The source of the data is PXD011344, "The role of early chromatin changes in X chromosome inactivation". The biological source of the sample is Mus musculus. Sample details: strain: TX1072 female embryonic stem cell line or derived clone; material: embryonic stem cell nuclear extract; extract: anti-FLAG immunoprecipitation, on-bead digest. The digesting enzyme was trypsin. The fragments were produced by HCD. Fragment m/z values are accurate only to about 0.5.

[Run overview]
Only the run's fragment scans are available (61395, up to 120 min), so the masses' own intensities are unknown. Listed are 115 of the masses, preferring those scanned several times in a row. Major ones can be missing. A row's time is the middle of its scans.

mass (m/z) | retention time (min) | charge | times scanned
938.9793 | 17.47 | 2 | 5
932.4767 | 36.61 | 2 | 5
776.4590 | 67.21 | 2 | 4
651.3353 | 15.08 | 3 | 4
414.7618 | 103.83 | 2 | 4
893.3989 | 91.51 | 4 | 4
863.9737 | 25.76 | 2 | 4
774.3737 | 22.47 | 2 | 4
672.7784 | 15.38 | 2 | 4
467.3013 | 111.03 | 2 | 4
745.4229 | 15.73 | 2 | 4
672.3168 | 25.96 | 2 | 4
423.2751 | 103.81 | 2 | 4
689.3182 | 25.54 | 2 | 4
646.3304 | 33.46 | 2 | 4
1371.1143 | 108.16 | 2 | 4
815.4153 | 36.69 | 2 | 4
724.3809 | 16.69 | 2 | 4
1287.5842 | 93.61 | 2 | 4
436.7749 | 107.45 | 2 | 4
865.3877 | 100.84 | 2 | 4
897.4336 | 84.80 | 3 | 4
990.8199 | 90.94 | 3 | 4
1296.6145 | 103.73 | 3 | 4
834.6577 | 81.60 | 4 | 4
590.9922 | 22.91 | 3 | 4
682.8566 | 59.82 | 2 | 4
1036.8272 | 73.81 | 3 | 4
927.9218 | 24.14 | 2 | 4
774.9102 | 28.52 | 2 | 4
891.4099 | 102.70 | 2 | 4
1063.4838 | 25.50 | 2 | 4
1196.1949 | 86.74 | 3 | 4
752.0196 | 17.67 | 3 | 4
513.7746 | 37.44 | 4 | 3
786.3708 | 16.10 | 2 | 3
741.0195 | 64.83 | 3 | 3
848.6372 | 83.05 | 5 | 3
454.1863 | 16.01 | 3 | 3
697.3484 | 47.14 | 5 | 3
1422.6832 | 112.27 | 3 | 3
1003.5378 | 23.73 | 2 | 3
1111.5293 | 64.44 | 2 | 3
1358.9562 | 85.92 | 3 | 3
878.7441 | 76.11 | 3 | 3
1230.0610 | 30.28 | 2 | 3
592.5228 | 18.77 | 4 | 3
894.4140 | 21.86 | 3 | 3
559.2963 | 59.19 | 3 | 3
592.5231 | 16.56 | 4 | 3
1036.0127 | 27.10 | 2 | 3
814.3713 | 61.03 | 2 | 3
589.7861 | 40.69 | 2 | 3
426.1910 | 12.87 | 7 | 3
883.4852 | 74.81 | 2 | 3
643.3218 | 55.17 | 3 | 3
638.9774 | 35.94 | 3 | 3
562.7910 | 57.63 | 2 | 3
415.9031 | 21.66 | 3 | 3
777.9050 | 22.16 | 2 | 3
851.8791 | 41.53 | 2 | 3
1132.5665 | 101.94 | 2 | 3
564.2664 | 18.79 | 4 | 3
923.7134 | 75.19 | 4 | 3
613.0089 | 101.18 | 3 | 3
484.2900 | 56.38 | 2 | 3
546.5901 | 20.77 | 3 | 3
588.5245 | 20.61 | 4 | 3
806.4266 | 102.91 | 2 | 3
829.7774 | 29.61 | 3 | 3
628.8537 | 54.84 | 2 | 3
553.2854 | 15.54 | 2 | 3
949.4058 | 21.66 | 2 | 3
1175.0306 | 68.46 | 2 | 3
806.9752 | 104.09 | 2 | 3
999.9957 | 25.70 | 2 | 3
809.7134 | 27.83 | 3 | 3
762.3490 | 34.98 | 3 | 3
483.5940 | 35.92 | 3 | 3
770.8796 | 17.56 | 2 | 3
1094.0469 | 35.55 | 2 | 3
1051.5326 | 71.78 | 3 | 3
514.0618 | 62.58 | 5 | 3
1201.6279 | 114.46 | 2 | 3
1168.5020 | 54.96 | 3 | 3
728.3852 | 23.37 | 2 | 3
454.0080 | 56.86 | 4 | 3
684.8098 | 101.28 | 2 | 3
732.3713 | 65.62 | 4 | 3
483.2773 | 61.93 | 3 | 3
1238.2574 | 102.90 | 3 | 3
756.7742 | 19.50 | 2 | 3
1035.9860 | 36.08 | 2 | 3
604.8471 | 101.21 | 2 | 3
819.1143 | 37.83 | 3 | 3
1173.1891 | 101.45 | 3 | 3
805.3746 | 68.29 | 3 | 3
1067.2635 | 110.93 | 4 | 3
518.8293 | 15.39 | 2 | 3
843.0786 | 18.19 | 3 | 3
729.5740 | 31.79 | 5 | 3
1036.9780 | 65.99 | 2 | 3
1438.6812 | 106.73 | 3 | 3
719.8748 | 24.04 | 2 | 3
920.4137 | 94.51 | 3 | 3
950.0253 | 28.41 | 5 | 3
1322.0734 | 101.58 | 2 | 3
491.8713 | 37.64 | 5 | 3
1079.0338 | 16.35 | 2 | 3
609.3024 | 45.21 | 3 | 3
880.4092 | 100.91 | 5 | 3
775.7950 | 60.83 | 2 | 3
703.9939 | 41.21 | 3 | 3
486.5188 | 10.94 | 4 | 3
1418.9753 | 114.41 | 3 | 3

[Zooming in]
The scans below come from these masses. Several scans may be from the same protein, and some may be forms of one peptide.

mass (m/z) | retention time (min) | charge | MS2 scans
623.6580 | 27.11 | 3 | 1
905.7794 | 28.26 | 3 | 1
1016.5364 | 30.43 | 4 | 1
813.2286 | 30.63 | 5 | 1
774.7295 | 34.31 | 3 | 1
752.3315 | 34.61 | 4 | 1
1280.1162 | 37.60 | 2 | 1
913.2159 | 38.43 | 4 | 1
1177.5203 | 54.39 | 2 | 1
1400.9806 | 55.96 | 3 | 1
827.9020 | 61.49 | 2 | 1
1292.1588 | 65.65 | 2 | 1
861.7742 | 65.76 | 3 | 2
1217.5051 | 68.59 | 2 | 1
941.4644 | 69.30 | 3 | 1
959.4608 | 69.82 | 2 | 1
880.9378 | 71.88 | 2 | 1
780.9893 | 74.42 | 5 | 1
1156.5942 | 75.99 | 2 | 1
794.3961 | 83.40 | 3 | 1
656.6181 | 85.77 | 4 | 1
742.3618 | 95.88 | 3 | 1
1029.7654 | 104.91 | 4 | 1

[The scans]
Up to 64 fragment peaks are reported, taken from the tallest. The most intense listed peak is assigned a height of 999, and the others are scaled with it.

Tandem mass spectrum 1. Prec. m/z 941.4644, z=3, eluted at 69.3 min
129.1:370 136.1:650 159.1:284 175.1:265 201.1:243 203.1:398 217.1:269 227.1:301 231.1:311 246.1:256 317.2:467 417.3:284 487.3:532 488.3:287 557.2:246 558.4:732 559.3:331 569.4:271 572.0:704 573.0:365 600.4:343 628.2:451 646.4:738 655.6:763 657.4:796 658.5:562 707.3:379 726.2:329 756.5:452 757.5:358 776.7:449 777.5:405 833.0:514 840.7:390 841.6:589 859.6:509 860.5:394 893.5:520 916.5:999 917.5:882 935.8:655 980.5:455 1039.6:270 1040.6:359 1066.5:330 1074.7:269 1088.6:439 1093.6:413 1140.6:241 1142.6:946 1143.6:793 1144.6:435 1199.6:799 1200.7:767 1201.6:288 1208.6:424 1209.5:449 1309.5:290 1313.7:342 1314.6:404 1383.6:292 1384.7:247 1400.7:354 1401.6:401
Annotated peaks:
mz,ion
175.1,y1
246.1,y2
317.2,y3
159.1,y3(2+)
487.3,y5
558.4,y6
657.4,y7
756.5,y8
859.6,y9
916.5,y10
1142.6,y12
572.0,y12(2+)
1199.6,y13
600.4,y13(2+)
1313.7,y14
1400.7,y15
217.1,b4(2+)
893.5,b9
980.5,b10
1093.6,b11
1208.6,b12
1309.5,b13
1383.6,y15-NH3
1074.7,b22-H2O(2+)
935.8,prec-H2O(3+)
559.3,y6 iso1
1143.6,y12 iso1
1384.7,y15-NH3 iso1
Candidates: {"FRGAASSTDSLDTLSNGPEGCVVAAVAAR": "99%"}
From: Neurofilament heavy polypeptide (Nefh, P19246)

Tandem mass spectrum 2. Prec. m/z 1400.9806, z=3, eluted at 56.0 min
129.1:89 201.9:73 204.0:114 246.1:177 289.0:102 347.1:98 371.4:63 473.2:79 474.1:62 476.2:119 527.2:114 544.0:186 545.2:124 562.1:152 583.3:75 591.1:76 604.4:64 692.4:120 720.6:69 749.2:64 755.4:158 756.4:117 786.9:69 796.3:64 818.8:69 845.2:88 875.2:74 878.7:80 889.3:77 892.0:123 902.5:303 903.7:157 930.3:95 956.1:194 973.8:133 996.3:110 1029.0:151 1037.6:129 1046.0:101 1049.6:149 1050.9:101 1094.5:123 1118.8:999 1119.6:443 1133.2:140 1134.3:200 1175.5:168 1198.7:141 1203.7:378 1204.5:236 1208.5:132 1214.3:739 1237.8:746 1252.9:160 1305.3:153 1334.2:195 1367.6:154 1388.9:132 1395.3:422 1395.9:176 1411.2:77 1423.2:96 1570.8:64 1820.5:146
Annotated peaks:
mz,ion
246.1,y2
347.1,y3
476.2,y4
692.4,y6
902.5,y8
1049.6,y9
892.0,y16(2+)
1118.8,y20(2+)
1175.5,y21(2+)
1570.8,y28(2+)
1820.5,y33(2+)
1214.3,y33(3+)
1237.8,y34(3+)
1305.3,y36(3+)
1334.2,y37(3+)
201.9,b2
289.0,b3
562.1,b6
845.2,b9
1367.6,b26(2+)
129.1,y1-H2O
473.2,b5-H2O
544.0,b6-H2O
1395.3,prec-H2O(3+)
903.7,y8 iso1
Candidates: {"SNSSDAPGEESSSETEKEIPVEQ[Deamidated]KEGAFSNFPISEETVK": "35%", "SNSSDAPGEESSSETEKEIPVEQKEGAFSNFPISEETVK isolated at M+1": "30%", "SNSSDAPGEESSSETEKEIPVEQKEGAFSN[Deamidated]FPISEETVK": "15%"}
From: Nucleolar RNA helicase 2 (Ddx21, Q9JIK5), if the peptide is right

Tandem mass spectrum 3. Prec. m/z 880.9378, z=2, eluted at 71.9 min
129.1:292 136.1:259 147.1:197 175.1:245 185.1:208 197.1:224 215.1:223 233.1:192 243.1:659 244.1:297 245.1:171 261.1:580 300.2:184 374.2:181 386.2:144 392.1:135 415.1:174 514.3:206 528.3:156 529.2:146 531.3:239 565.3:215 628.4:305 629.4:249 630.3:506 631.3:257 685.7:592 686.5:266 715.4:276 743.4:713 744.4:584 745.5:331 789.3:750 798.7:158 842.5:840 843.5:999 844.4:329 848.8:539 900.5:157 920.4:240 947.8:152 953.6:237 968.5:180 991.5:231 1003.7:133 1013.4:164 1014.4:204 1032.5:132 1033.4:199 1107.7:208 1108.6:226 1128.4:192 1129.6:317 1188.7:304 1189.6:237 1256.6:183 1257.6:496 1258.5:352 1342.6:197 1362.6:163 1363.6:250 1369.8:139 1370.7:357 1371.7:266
Annotated peaks:
mz,ion
261.1,y2
392.1,y3
531.3,b4
630.3,b5
743.4,b6
842.5,b7
1013.4,b9
1128.4,b10
1256.6,b11
1369.8,b12
685.7,b12(2+)
1342.6,y12-NH3
514.3,b4-NH3
129.1,a1
715.4,a6
374.2,a3 or y3-H2O
631.3,b5 iso1
Candidates: {"RMNEVIVGNDQLMEI": "99%"}
From: Translation initiation factor eIF2B subunit gamma (Eif2b3, B1AUN2)

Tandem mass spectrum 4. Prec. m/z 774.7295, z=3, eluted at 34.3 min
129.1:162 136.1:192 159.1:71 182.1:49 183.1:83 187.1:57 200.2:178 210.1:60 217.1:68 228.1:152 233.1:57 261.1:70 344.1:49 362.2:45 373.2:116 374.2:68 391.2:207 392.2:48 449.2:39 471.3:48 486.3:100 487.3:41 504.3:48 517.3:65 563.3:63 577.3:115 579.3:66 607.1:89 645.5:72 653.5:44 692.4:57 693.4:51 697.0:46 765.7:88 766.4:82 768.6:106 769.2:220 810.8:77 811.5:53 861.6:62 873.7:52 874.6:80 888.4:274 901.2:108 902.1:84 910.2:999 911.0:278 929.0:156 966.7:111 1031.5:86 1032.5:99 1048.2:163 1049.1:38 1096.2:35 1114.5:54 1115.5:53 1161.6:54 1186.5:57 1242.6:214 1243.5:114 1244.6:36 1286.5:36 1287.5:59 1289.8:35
Annotated peaks:
mz,ion
579.3,y6
692.4,y7
1031.5,y10
1242.6,y12
861.6,y16(2+)
910.2,y17(2+)
607.1,y17(3+)
966.7,y18(2+)
1048.2,y19(2+)
228.1,b2
391.2,b3
504.3,b4
129.1,y1-H2O
187.1,y2-NH3
210.1,b2-H2O
373.2,b3-H2O
486.3,b4-H2O
200.2,a2
136.1,imm Y
392.2,b3 iso1
1243.5,y12 iso1
Candidates: {"QVYIPTYSKPNPNQISSSNGK": "90%"}
From: a variant or close relative of Metastasis-associated protein MTA3 (Mta3, Q924K8)

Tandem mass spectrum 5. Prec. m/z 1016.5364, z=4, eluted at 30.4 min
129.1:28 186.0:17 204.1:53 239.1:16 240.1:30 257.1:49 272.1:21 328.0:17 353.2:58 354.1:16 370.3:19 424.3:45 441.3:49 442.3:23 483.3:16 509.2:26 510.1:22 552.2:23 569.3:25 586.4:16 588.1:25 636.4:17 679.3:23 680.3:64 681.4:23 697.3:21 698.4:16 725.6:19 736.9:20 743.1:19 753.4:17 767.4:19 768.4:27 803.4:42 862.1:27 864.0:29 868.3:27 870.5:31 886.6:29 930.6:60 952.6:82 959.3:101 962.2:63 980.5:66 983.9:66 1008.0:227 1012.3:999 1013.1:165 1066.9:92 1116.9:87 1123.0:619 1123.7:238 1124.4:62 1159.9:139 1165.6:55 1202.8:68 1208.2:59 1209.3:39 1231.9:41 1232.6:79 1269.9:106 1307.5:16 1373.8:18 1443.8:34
Annotated peaks:
mz,ion
509.2,y5
588.1,y11(2+)
930.6,y18(2+)
959.3,y19(2+)
1123.0,y34(3+)
1208.2,y36(3+)
1231.9,y37(3+)
257.1,b2
370.3,b3
441.3,b4
569.3,b5
697.3,b6
240.1,b2-NH3
353.2,b3-NH3
424.3,b4-NH3
552.2,b5-NH3
679.3,b6-H2O
680.3,b6-NH3
1066.9,y21(2+) or y32(3+)
1116.9,y34-H2O(3+) or y34-NH3(3+)
354.1,b3-NH3 iso1
681.4,b6-NH3 iso1
Candidates: {"QQLAQQPANGAAPLKEDAVSKGPSAPFVSPHSSTRPPPAK isolated at M+1": "80%", "QQLAQQPAN[Deamidated]GAAPLKEDAVSKGPSAPFVSPHSSTRPPPAK": "10%"}
The extra dalton could be deamidation or an isotope peak.
From: 28S rRNA (cytosine-C(5))-methyltransferase (Nop2, Q922K7)

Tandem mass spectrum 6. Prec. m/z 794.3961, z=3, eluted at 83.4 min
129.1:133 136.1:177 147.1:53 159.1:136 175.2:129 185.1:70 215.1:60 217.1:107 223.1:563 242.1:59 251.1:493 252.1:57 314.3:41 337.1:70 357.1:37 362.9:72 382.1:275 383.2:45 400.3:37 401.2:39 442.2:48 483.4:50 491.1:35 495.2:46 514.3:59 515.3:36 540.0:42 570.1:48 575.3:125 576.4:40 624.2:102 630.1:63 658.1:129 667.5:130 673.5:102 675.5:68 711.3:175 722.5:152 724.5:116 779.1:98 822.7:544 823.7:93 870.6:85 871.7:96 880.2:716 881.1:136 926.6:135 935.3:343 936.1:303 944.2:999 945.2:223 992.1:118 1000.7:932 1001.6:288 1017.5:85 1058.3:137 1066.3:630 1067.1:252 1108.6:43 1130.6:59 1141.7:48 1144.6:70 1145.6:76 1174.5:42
Annotated peaks:
mz,ion
175.2,y1
575.3,y4
658.1,y10(2+)
722.5,y11(2+)
779.1,y12(2+)
822.7,y13(2+)
880.2,y14(2+)
944.2,y15(2+)
1000.7,y16(2+)
667.5,y16(3+)
1066.3,y17(2+)
711.3,y17(3+)
251.1,b2
382.1,b3
495.2,b4
223.1,a2
136.1,imm Y
383.2,b3 iso1
576.4,y4 iso1
Candidates: {"SYMLQDSLEHVQLFDLMRR": "99%"}
From: Dual specificity protein kinase CLK3 (Clk3, O35492)

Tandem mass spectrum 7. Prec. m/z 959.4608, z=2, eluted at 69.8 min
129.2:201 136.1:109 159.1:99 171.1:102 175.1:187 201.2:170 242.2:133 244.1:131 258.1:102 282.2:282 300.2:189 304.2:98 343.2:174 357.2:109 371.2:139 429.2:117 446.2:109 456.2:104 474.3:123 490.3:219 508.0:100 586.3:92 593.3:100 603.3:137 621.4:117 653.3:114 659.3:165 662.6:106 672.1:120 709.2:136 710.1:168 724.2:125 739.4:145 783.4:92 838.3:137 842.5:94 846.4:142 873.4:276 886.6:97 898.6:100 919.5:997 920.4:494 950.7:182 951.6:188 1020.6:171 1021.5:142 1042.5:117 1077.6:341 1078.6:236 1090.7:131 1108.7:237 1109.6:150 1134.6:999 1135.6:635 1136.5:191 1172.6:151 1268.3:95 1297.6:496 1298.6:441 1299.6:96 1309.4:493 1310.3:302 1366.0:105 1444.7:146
Annotated peaks:
mz,ion
175.1,y1
304.2,y2
659.3,y6
919.5,y8
1020.6,y9
1077.6,y10
1134.6,y11
1297.6,y12
1444.7,y13
201.2,b2
300.2,b3
371.2,b4
474.3,b5
621.4,b6
898.6,b9
282.2,b3-H2O
456.2,b5-H2O
603.3,b6-H2O
343.2,a4
446.2,a5
593.3,a6
950.7,prec-H2O(2+)
136.1,imm Y
920.4,y8 iso1
1078.6,y10 iso1
1135.6,y11 iso1
1298.6,y12 iso1
Candidates: {"LSVACFYGGTPYGGQIER": "99%"}
From: Nucleolar RNA helicase 2 (Ddx21, Q9JIK5)

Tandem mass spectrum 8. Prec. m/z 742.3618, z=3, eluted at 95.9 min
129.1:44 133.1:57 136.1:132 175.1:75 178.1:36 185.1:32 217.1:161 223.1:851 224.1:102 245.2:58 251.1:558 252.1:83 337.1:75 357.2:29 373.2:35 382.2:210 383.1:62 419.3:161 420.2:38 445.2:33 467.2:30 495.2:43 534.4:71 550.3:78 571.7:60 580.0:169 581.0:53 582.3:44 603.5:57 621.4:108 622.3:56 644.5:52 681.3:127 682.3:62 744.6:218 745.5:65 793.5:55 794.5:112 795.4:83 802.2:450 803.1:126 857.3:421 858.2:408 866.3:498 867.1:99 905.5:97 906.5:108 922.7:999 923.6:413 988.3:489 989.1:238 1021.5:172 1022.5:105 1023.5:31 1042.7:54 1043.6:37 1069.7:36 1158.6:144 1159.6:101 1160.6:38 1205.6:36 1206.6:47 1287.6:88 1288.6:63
Against scan 6, this peptide measures about 156.10 Da lighter. Recurring here: that scan's b2, b3, b4 and y1. Moved by the same mass, divided by the ion's charge: that scan's y4 to 419.3 (y3 here), y10(2+) to 580.0 (y9(2+) here), y11(2+) to 644.5 (y10(2+) here), y13(2+) to 744.6 (y12(2+) here), y14(2+) to 802.2 (y13(2+) here).
Annotated peaks:
mz,ion
175.1,y1
419.3,y3
681.3,y5
794.5,y6
1021.5,y8
1158.6,y9
580.0,y9(2+)
1287.6,y10
644.5,y10(2+)
744.6,y12(2+)
802.2,y13(2+)
866.3,y14(2+)
922.7,y15(2+)
988.3,y16(2+)
1069.7,y17(2+)
251.1,b2
382.2,b3
495.2,b4
905.5,y7-NH3
223.1,a2
467.2,a4
136.1,imm Y
383.1,b3 iso1
420.2,y3 iso1
682.3,y5 iso1
1022.5,y8 iso1
1159.6,y9 iso1
1288.6,y10 iso1
Candidates: {"SYMLQDSLEHVQLFDLMR": "99%"}
From: Dual specificity protein kinase CLK3 (Clk3, O35492)

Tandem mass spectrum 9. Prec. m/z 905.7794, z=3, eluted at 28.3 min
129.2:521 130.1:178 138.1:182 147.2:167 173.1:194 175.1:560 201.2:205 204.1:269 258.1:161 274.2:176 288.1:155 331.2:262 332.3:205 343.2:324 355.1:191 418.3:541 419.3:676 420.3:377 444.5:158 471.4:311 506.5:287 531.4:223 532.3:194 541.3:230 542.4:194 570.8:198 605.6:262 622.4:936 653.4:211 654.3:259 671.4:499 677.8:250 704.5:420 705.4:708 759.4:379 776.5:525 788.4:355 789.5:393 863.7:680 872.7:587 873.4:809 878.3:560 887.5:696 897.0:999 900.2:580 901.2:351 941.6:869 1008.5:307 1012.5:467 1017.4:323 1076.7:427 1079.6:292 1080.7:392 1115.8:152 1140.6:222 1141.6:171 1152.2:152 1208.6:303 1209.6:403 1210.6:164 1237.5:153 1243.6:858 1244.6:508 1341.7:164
Annotated peaks:
mz,ion
147.2,y1
1017.4,y9
1243.6,y11
622.4,y11(2+)
788.4,y15(2+)
759.4,y22(3+)
343.2,b3
654.3,b6
941.6,b9
471.4,b9(2+)
1012.5,b10
1140.6,b11
570.8,b11(2+)
1341.7,b14
671.4,b14(2+)
1209.6,b12-H2O
129.2,a1 or y1-H2O
900.2,prec-H2O(3+)
1141.6,b11 iso1
1210.6,b12-H2O iso1
1244.6,y11 iso1
Candidates: {"RSVPVDSAEAQSGGMPEETLENGKVK": "90%"}
From: ATP-dependent RNA helicase DDX18 (Ddx18, Q8K363)

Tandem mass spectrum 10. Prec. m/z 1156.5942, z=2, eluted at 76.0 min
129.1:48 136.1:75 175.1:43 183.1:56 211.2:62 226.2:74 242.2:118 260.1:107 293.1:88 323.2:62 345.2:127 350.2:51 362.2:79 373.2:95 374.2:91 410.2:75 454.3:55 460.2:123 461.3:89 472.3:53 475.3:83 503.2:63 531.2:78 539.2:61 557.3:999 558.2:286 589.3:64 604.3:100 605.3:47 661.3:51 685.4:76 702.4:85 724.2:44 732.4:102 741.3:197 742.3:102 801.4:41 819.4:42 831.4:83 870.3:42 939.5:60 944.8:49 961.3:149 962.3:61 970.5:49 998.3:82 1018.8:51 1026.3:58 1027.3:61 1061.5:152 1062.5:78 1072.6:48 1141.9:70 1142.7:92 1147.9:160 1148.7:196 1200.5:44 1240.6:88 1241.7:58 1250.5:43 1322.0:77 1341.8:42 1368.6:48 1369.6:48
Annotated peaks:
mz,ion
260.1,y2
461.3,y4
589.3,y5
702.4,y6
831.4,y7
1072.6,y9
961.3,y16(2+)
998.3,b8
1240.6,b10
1368.6,b11
741.3,b12(2+)
129.1,y1-H2O
242.2,y2-H2O
685.4,y6-NH3
531.2,b4-NH3
970.5,a8
1147.9,prec-H2O(2+)
1241.7,b10 iso1
1369.6,b11 iso1
Candidates: {"YLDRFSSELEQIELQNSIK": "99%"}
From: Translation machinery-associated protein 16 (Tma16, Q9CR02)

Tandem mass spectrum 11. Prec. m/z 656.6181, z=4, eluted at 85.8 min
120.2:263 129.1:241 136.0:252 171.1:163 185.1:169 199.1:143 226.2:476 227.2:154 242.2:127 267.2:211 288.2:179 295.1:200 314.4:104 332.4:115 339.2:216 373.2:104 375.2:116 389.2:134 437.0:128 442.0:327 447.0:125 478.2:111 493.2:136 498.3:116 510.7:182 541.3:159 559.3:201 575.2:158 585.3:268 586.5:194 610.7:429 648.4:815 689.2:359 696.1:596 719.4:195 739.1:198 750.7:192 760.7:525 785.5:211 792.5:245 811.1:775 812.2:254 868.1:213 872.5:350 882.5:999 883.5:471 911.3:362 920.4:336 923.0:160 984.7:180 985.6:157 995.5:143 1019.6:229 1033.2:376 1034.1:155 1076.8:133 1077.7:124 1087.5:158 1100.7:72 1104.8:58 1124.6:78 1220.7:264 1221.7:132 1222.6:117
Annotated peaks:
mz,ion
199.1,y3(2+)
498.3,y4
585.3,y5
785.5,y7
882.5,y8
442.0,y8(2+)
995.5,y9
1220.7,y11
696.1,y13(2+)
760.7,y14(2+)
811.1,y15(2+)
911.3,y17(2+)
984.7,y18(2+)
1033.2,y19(2+)
689.2,y19(3+)
1076.8,y20(2+)
171.1,b2
375.2,b4
559.3,b6
1104.8,b11
920.4,b18(2+)
129.1,y1-H2O
242.2,y2-H2O
872.5,b9-H2O
541.3,b6-H2O or y15(3+)
750.7,y21(3+) or b15(2+)
120.2,imm F
883.5,y8 iso1
1221.7,y11 iso1
Candidates: {"IGFGPSPFSLTEGLPKIPSISTHIK": "99%"}
From: Neurofilament heavy polypeptide (Nefh, P19246)

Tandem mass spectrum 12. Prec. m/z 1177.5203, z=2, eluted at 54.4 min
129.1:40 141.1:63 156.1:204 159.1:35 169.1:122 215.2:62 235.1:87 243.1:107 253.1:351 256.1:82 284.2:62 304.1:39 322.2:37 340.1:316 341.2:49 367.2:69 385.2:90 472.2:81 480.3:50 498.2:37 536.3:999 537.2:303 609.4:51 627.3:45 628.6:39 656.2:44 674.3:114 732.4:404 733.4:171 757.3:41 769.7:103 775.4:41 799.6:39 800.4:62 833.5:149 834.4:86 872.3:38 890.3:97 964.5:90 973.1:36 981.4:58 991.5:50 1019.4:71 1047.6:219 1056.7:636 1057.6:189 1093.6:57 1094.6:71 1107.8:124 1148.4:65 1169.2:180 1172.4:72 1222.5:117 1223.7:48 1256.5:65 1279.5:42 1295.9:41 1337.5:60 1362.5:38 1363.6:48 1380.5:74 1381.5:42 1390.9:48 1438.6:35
Annotated peaks:
mz,ion
156.1,y1
253.1,y2
536.3,y5
732.4,y7
833.5,y8
964.5,y9
1093.6,y10
1222.5,y11
1337.5,y12
1438.6,y13
1056.7,y20(2+)
243.1,b2
498.2,b5
627.3,b6
235.1,y2-H2O
1047.6,y20-H2O(2+)
480.3,b5-H2O
609.4,b6-H2O
215.2,a2
1362.5,a13
340.1,y3 or b3
537.2,y5 iso1
733.4,y7 iso1
834.4,y8 iso1
Candidates: {"LEPASESSDTDEEMTPVPVSPH": "99%"}
From: Translation machinery-associated protein 16 (Tma16, Q9CR02)

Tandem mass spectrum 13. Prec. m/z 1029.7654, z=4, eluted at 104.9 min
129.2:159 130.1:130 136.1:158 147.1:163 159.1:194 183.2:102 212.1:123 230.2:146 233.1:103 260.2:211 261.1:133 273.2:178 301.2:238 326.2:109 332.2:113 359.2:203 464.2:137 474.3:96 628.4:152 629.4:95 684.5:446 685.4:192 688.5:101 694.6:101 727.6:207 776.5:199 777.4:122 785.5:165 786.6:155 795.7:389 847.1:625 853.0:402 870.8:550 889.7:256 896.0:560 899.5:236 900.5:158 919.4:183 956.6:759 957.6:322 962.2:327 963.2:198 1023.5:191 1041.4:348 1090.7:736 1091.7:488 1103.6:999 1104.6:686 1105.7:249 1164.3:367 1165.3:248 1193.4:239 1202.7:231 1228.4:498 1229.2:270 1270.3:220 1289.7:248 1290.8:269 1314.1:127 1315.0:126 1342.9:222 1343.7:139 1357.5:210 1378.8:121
Annotated peaks:
mz,ion
147.1,y1
260.2,y2
359.2,y3
474.3,y4
684.5,y6
785.5,y7
899.5,y8
956.6,y9
1103.6,y10
1202.7,y11
1289.7,y12
301.2,b2
464.2,b3
962.2,b16(2+)
1041.4,b18(2+)
1090.7,b19(2+)
727.6,b19(3+)
1164.3,b20(2+)
776.5,b20(3+)
795.7,b21(3+)
1228.4,b22(2+)
853.0,b23(3+)
1314.1,b24(2+)
1342.9,b25(2+)
919.4,b26(3+)
129.2,y1-H2O
273.2,a2
136.1,imm Y
159.1,imm W
685.4,y6 iso1
900.5,y8 iso1
957.6,y9 iso1
1104.6,y10 iso1
Candidates: {"NWYQGDNHNKPMNPLITGVFGATAGAASVFGNTPLDVIK isolated at M+1": "35%", "NWYQGDNHNKPMN[Deamidated]PLITGVFGATAGAASVFGNTPLDVIK": "15%", "NWYQGDN[Deamidated]HNKPMNPLITGVFGATAGAASVFGNTPLDVIK": "10%", "NWYQGDNHN[Deamidated]KPMNPLITGVFGATAGAASVFGNTPLDVIK": "10%"}
From: Tricarboxylate transport protein, mitochondrial (Slc25a1, Q8JZU2), if the peptide is right

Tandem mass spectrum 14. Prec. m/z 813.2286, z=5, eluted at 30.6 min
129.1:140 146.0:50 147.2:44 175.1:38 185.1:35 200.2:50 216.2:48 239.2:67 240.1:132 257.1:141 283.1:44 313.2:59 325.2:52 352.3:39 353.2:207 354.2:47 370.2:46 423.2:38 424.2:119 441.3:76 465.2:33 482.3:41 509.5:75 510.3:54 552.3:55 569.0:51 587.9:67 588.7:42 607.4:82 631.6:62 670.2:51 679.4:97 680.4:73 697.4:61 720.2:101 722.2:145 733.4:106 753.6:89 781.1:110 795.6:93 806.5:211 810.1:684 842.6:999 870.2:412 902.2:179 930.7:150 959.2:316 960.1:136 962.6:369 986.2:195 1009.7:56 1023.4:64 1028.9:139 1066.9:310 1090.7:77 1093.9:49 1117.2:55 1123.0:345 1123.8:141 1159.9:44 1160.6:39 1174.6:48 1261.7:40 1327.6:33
Annotated peaks:
mz,ion
509.5,y5
1174.6,y11
587.9,y11(2+)
1261.7,y12
631.6,y12(2+)
930.7,y18(2+)
959.2,y19(2+)
806.5,y24(3+)
962.6,y28(3+)
986.2,y29(3+)
1028.9,y31(3+)
1123.0,y34(3+)
257.1,b2
370.2,b3
441.3,b4
697.4,b6
200.2,y2-H2O
239.2,b2-H2O
240.1,b2-NH3
352.3,b3-H2O
353.2,b3-NH3
423.2,b4-H2O
424.2,b4-NH3
552.3,b5-NH3
679.4,b6-H2O
1160.6,b12-H2O
129.1,y1-H2O or b2(2+)
1066.9,y21(2+) or y32(3+)
354.2,b3-NH3 iso1
Candidates: {"QQLAQQPANGAAPLKEDAVSKGPSAPFVSPHSSTRPPPAK": "99%"}
From: 28S rRNA (cytosine-C(5))-methyltransferase (Nop2, Q922K7)

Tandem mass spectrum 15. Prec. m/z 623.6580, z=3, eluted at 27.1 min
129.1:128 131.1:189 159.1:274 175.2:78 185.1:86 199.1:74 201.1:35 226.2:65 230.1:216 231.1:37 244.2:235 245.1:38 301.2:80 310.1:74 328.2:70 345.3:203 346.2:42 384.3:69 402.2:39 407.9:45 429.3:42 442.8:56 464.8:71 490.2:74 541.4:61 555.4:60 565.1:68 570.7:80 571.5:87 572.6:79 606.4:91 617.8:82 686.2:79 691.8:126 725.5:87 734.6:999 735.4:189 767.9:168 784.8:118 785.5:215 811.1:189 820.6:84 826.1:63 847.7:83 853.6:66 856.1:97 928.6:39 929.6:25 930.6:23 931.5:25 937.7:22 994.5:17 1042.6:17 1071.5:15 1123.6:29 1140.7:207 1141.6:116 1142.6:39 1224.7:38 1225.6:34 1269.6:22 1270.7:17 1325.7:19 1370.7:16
Annotated peaks:
mz,ion
244.2,y2
345.3,y3
928.6,y8
464.8,y8(2+)
1140.7,y10
570.7,y10(2+)
1269.6,y11
1370.7,y12
734.6,y13(2+)
784.8,y14(2+)
820.6,y15(2+)
856.1,y16(2+)
159.1,b2
230.1,b3
301.2,b4
402.2,b5
129.1,y1-H2O
226.2,y2-H2O
328.2,y3-NH3
555.4,y5-NH3
1123.6,y10-NH3
725.5,y13-H2O(2+)
384.3,b5-H2O
131.1,a2
617.8,prec-H2O(3+)
929.6,y8 iso1
1141.6,y10 iso1
1270.7,y11 iso1
Candidates: {"SAAATPTEPDLKDQVTPK": "99%"}
From: 28S rRNA (cytosine-C(5))-methyltransferase (Nop2, Q922K7)

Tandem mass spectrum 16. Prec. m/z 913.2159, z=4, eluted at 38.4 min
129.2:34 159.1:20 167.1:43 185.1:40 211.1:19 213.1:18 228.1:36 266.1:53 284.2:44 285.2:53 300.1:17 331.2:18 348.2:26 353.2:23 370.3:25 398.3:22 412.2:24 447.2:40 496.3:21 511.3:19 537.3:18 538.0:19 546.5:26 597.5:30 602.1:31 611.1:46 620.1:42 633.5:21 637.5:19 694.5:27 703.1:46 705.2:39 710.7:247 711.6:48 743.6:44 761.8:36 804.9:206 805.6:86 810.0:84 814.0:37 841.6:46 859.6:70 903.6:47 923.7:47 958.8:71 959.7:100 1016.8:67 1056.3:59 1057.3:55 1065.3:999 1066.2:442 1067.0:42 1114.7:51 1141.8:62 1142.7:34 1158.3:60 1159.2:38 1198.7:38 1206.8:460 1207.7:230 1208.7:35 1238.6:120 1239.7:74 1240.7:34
Annotated peaks:
mz,ion
348.2,y3
447.2,y4
923.7,y18(2+)
1065.3,y21(2+)
710.7,y21(3+)
1114.7,y22(2+)
1158.3,y23(2+)
1206.8,y24(2+)
804.9,y24(3+)
228.1,b2
285.2,b3
398.3,b4
597.5,b6
1238.6,b13
129.2,y1-H2O
810.0,b17(2+) or y16(2+)
1239.7,b13 iso1
Candidates: {"LNGIAKGPGLSTEPSVPDAQVSTRPSQSAGNADVNSK": "98%"}
From: 28S rRNA (cytosine-C(5))-methyltransferase (Nop2, Q922K7)

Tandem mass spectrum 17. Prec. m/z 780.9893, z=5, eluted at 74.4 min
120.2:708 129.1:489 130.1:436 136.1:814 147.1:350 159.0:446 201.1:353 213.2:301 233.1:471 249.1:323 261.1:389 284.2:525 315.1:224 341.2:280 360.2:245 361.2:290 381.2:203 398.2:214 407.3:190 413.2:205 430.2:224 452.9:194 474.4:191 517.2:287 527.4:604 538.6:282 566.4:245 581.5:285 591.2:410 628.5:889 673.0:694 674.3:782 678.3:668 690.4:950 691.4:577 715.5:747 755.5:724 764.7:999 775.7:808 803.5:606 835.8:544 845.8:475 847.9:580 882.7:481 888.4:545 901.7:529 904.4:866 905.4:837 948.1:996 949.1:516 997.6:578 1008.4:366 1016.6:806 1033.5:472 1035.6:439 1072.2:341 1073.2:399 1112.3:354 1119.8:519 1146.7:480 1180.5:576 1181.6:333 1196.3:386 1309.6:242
Annotated peaks:
mz,ion
147.1,y1
284.2,y2
413.2,y3
690.4,y5
803.5,y6
904.4,y7
452.9,y7(2+)
1033.5,y8
517.2,y8(2+)
1180.5,y9
1309.6,y10
775.7,y19(3+)
261.1,b2
398.2,b3
1016.6,b17(2+)
678.3,b17(3+)
1073.2,b18(2+)
1146.7,b19(2+)
1196.3,b20(2+)
129.1,y1-H2O
233.1,a2
527.4,y4 or b4
120.2,imm F
136.1,imm Y
1181.6,y9 iso1
Candidates: {"FLHENQLTHTDLKPEN[Deamidated]ILFVNSEFETLYNEHK": "35%", "FLHENQ[Deamidated]LTHTDLKPENILFVNSEFETLYNEHK": "25%", "FLHEN[Deamidated]QLTHTDLKPENILFVNSEFETLYNEHK": "25%"}
Positional isomers that this scan does not fully resolve.
From: Dual specificity protein kinase CLK3 (Clk3, O35492)

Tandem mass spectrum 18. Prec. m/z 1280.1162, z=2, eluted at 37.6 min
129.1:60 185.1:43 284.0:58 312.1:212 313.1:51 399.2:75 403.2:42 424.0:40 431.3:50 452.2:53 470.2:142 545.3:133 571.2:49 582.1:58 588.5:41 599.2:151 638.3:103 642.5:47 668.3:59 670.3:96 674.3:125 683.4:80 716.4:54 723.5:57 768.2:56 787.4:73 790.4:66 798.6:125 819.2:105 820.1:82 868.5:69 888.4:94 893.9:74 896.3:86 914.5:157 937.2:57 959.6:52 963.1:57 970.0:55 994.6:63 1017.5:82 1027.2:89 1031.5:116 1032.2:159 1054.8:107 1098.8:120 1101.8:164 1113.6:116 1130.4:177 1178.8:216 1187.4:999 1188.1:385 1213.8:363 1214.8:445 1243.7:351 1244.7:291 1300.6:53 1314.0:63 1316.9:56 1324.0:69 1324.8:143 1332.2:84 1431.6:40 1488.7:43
Annotated peaks:
mz,ion
431.3,y4
545.3,y5
674.3,y6
787.4,y7
888.4,y8
1017.5,y9
1243.7,y11
1431.6,y13
716.4,y13(2+)
1488.7,y14
1031.5,y20(2+)
1187.4,y23(2+)
284.0,b3
129.1,y1-H2O
638.3,b7-H2O
470.2,a5
1244.7,y11 iso1
Candidates: {"SVPVDSAEAQSGGMPEETLENGKVK": "99%"}
From: ATP-dependent RNA helicase DDX18 (Ddx18, Q8K363)

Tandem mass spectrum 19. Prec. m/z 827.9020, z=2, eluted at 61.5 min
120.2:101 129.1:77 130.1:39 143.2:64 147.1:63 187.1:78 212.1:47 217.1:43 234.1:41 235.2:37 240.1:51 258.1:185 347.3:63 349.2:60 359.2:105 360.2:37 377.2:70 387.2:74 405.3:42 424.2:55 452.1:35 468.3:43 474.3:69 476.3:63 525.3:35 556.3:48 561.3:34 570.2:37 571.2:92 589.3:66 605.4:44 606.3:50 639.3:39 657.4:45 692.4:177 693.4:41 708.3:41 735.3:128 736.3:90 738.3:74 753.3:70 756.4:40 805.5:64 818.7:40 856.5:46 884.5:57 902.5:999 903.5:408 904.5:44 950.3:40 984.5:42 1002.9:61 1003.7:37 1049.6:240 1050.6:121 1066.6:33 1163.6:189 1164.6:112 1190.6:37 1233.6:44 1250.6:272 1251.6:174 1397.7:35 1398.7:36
Annotated peaks:
mz,ion
147.1,y1
347.3,y3
476.3,y4
605.4,y5
692.4,y6
805.5,y7
902.5,y8
1049.6,y9
525.3,y9(2+)
1163.6,y10
1250.6,y11
1397.7,y12
187.1,b2
258.1,b3
405.3,b4
606.3,b6
753.3,b7
129.1,y1-H2O
884.5,y8-H2O
1233.6,y11-NH3
240.1,b3-H2O
387.2,b4-H2O
474.3,b5-H2O
589.3,b6-NH3
735.3,b7-H2O
377.2,a4
120.2,imm F
693.4,y6 iso1
903.5,y8 iso1
1164.6,y10 iso1
1251.6,y11 iso1
1398.7,y12 iso1
Candidates: {"EGAFSNFPISEETVK": "99%"}
From: Nucleolar RNA helicase 2 (Ddx21, Q9JIK5)

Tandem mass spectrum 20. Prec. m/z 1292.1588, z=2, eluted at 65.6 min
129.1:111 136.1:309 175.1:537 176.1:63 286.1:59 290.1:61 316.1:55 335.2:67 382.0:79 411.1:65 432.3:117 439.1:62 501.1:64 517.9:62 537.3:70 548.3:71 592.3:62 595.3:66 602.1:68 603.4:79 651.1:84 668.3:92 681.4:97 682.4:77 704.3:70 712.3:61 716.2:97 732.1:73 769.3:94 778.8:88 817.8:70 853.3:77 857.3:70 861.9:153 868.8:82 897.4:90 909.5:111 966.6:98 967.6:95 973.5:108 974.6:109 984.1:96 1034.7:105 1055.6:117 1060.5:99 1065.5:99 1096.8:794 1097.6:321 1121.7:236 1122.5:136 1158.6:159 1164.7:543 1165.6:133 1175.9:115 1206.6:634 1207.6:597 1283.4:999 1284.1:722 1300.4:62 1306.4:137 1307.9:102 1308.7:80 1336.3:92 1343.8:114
Relative to scan 10, the neutral mass is about 271.13 Da heavier. Shifted by that mass, divided by the ion's charge: scan 10's y6 to 973.5 (y8 here), y9 to 1343.8 (y11 here), y16(2+) to 1096.8 (y18(2+) here).
Annotated peaks:
mz,ion
175.1,y1
290.1,y2
973.5,y8
1343.8,y11
1096.8,y18(2+)
548.3,b4
1283.4,prec-H2O(2+)
1284.1,prec-NH3(2+)
Candidates: {"YLDRFSSELEQIELQNSIKDR": "90%"}
From: Translation machinery-associated protein 16 (Tma16, Q9CR02)

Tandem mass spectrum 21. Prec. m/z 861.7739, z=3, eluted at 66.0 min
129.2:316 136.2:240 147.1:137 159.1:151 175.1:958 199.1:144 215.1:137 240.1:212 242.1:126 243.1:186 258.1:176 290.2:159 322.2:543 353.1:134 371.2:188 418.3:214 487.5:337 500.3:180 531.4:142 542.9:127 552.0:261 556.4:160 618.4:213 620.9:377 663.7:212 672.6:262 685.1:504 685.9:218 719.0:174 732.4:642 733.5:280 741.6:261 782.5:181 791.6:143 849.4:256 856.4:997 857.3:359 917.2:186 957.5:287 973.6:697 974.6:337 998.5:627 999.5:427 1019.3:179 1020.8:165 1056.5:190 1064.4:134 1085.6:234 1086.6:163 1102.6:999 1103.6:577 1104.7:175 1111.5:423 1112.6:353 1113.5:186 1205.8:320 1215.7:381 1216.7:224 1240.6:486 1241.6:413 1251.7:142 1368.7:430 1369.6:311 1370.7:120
Same neutral mass as scan 20, in a different charge state and at about the same time. Recurring here: that scan's y1, y2 and y8.
Annotated peaks:
mz,ion
175.1,y1
290.2,y2
418.3,y3
531.4,y4
618.4,y5
732.4,y6
973.6,y8
487.5,y8(2+)
1102.6,y9
552.0,y9(2+)
1215.7,y10
672.6,y11(2+)
782.5,b6
998.5,b8
1111.5,b9
556.4,b9(2+)
1240.6,b10
620.9,b10(2+)
1368.7,b11
685.1,b11(2+)
741.6,b12(2+)
1085.6,y9-NH3
136.2,imm Y
733.5,y6 iso1
974.6,y8 iso1
999.5,b8 iso1
1086.6,y9-NH3 iso1
1103.6,y9 iso1
1112.6,b9 iso1
1216.7,y10 iso1
1241.6,b10 iso1
1369.6,b11 iso1
Candidates: {"YLDRFSSELEQIELQNSIKDR": "99%"}
From: Translation machinery-associated protein 16 (Tma16, Q9CR02)

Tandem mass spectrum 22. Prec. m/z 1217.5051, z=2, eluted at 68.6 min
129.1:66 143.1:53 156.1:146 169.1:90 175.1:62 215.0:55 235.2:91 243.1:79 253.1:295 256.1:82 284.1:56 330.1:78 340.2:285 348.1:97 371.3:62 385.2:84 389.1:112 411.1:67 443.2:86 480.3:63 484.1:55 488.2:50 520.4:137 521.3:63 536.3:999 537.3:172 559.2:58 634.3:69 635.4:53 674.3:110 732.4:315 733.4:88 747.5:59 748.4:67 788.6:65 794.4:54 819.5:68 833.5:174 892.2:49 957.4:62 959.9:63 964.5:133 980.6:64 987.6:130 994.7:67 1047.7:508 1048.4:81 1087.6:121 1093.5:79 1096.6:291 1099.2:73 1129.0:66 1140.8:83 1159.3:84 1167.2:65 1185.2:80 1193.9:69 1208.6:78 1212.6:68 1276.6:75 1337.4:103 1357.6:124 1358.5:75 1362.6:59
Annotated peaks:
mz,ion
156.1,y1
253.1,y2
536.3,y5
732.4,y7
833.5,y8
964.5,y9
1093.5,y10
1048.4,y19(2+)
1096.6,y20(2+)
243.1,b2
411.1,b4
794.4,b7
1212.6,b11
235.2,y2-H2O
1087.6,y20-H2O(2+)
480.3,b5-H3PO4
215.0,a2
340.2,y3 or b3
1208.6,prec-H2O(2+)
537.3,y5 iso1
733.4,y7 iso1
Candidates: {"LEPAS[Phospho]ESSDTDEEMTPVPVSPH": "45%", "LEPASES[Phospho]SDTDEEMTPVPVSPH": "35%", "LEPASESS[Phospho]DTDEEMTPVPVSPH": "10%"}
Positional isomers that this scan does not fully resolve.
From: Translation machinery-associated protein 16 (Tma16, Q9CR02)

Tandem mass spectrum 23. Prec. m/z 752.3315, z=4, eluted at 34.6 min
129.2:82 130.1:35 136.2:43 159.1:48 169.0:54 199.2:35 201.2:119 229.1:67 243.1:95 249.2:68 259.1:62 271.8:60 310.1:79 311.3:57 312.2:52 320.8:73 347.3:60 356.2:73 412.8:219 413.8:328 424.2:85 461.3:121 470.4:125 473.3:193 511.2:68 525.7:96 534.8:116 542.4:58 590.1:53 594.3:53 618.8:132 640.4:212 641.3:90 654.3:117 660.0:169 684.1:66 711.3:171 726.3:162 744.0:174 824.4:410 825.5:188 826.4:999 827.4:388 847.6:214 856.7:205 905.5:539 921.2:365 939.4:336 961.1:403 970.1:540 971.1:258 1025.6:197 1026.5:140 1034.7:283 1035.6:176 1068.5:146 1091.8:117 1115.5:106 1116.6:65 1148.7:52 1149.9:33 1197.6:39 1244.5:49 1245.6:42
Annotated peaks:
mz,ion
473.3,y4
640.4,y5
824.4,y7
412.8,y7(2+)
905.5,y15(2+)
970.1,y16(2+)
1034.7,y17(2+)
1148.7,y19(2+)
310.1,b3
424.2,b4
511.2,b5
711.3,b7
356.2,b7(2+)
826.4,b8
413.8,b8(2+)
939.4,b9
470.4,b9(2+)
1068.5,b10
534.8,b10(2+)
1197.6,b11
1091.8,b19(2+)
129.2,y1-H2O
542.4,y5-H3PO4
271.8,y5-H3PO4(2+)
726.3,y7-H3PO4
856.7,y15-H3PO4(2+)
921.2,y16-H3PO4(2+)
961.1,y16-H2O(2+)
1025.6,y17-H2O(2+)
641.3,y5 iso1
825.5,y7 iso1
827.4,b8 iso1
Candidates: {"TAHNSEADLEESFNEHELEPSS[Phospho]PKTK": "85%", "TAHNSEADLEESFNEHELEPS[Phospho]SPKTK": "10%"}
Positional isomers that this scan does not fully resolve.
From: PHD finger protein 6 (Phf6, Q9D4J7)

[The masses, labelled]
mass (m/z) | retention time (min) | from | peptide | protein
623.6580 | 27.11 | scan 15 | SAAATPTEPDLKDQVTPK | Nop2
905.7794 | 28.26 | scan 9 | RSVPVDSAEAQSGGMPEETLENGKVK | Ddx18
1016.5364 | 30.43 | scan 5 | QQLAQQPANGAAPLKEDAVSKGPSAPFVSPHSSTRPPPAK isolated at M+1 (uncertain) | Nop2
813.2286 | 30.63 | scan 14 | QQLAQQPANGAAPLKEDAVSKGPSAPFVSPHSSTRPPPAK | Nop2
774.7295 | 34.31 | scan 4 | QVYIPTYSKPNPNQISSSNGK | a variant or close relative of Mta3
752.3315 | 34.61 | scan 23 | TAHNSEADLEESFNEHELEPSS[Phospho]PKTK (site uncertain) | Phf6
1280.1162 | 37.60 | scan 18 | SVPVDSAEAQSGGMPEETLENGKVK | Ddx18
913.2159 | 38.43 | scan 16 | LNGIAKGPGLSTEPSVPDAQVSTRPSQSAGNADVNSK | Nop2
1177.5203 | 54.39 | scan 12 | LEPASESSDTDEEMTPVPVSPH | Tma16
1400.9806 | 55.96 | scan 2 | SNSSDAPGEESSSETEKEIPVEQ[Deamidated]KEGAFSNFPISEETVK (only a guess) | Ddx21, if the peptide is right
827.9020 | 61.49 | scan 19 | EGAFSNFPISEETVK | Ddx21
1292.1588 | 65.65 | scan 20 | YLDRFSSELEQIELQNSIKDR | Tma16
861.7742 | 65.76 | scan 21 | YLDRFSSELEQIELQNSIKDR | Tma16
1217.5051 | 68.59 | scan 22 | LEPAS[Phospho]ESSDTDEEMTPVPVSPH (site uncertain) | Tma16
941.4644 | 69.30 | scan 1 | FRGAASSTDSLDTLSNGPEGCVVAAVAAR | Nefh
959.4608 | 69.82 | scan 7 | LSVACFYGGTPYGGQIER | Ddx21
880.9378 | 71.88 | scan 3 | RMNEVIVGNDQLMEI | Eif2b3
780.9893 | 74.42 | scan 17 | FLHENQLTHTDLKPEN[Deamidated]ILFVNSEFETLYNEHK (site uncertain) | Clk3
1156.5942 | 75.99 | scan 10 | YLDRFSSELEQIELQNSIK | Tma16
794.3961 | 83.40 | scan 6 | SYMLQDSLEHVQLFDLMRR | Clk3
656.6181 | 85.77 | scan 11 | IGFGPSPFSLTEGLPKIPSISTHIK | Nefh
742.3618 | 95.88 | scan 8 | SYMLQDSLEHVQLFDLMR | Clk3
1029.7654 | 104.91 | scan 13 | NWYQGDNHNKPMNPLITGVFGATAGAASVFGNTPLDVIK isolated at M+1 (only a guess) | Slc25a1, if the peptide is right

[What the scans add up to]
- Scans 1 and 11: 2 peptides of Neurofilament heavy polypeptide (Nefh, P19246). These scans cover residues 65-93 and 411-435 of its 1090 residues.
- Scans 5, 14, 15 and 16: 3 peptides of 28S rRNA (cytosine-C(5))-methyltransferase (Nop2, Q922K7). These scans cover residues 584-601, 635-671 and 739-778 of its 793 residues.
- Scans 6, 8 and 17: 3 peptides of Dual specificity protein kinase CLK3 (Clk3, O35492). These scans cover residues 273-304 and 433-451 of its 490 residues.
- Scans 7 and 19: 2 peptides of Nucleolar RNA helicase 2 (Ddx21, Q9JIK5). These scans cover residues 257-271 and 359-376 of its 851 residues. Scan 2 may belong here too.
- Scans 9 and 18: 2 peptides of ATP-dependent RNA helicase DDX18 (Ddx18, Q8K363). These scans cover residues 59-84 of its 660 residues.
- Scans 10, 12, 20, 21 and 22: 3 peptides of Translation machinery-associated protein 16 (Tma16, Q9CR02). These scans cover residues 81-101 and 200-221 of its 221 residues.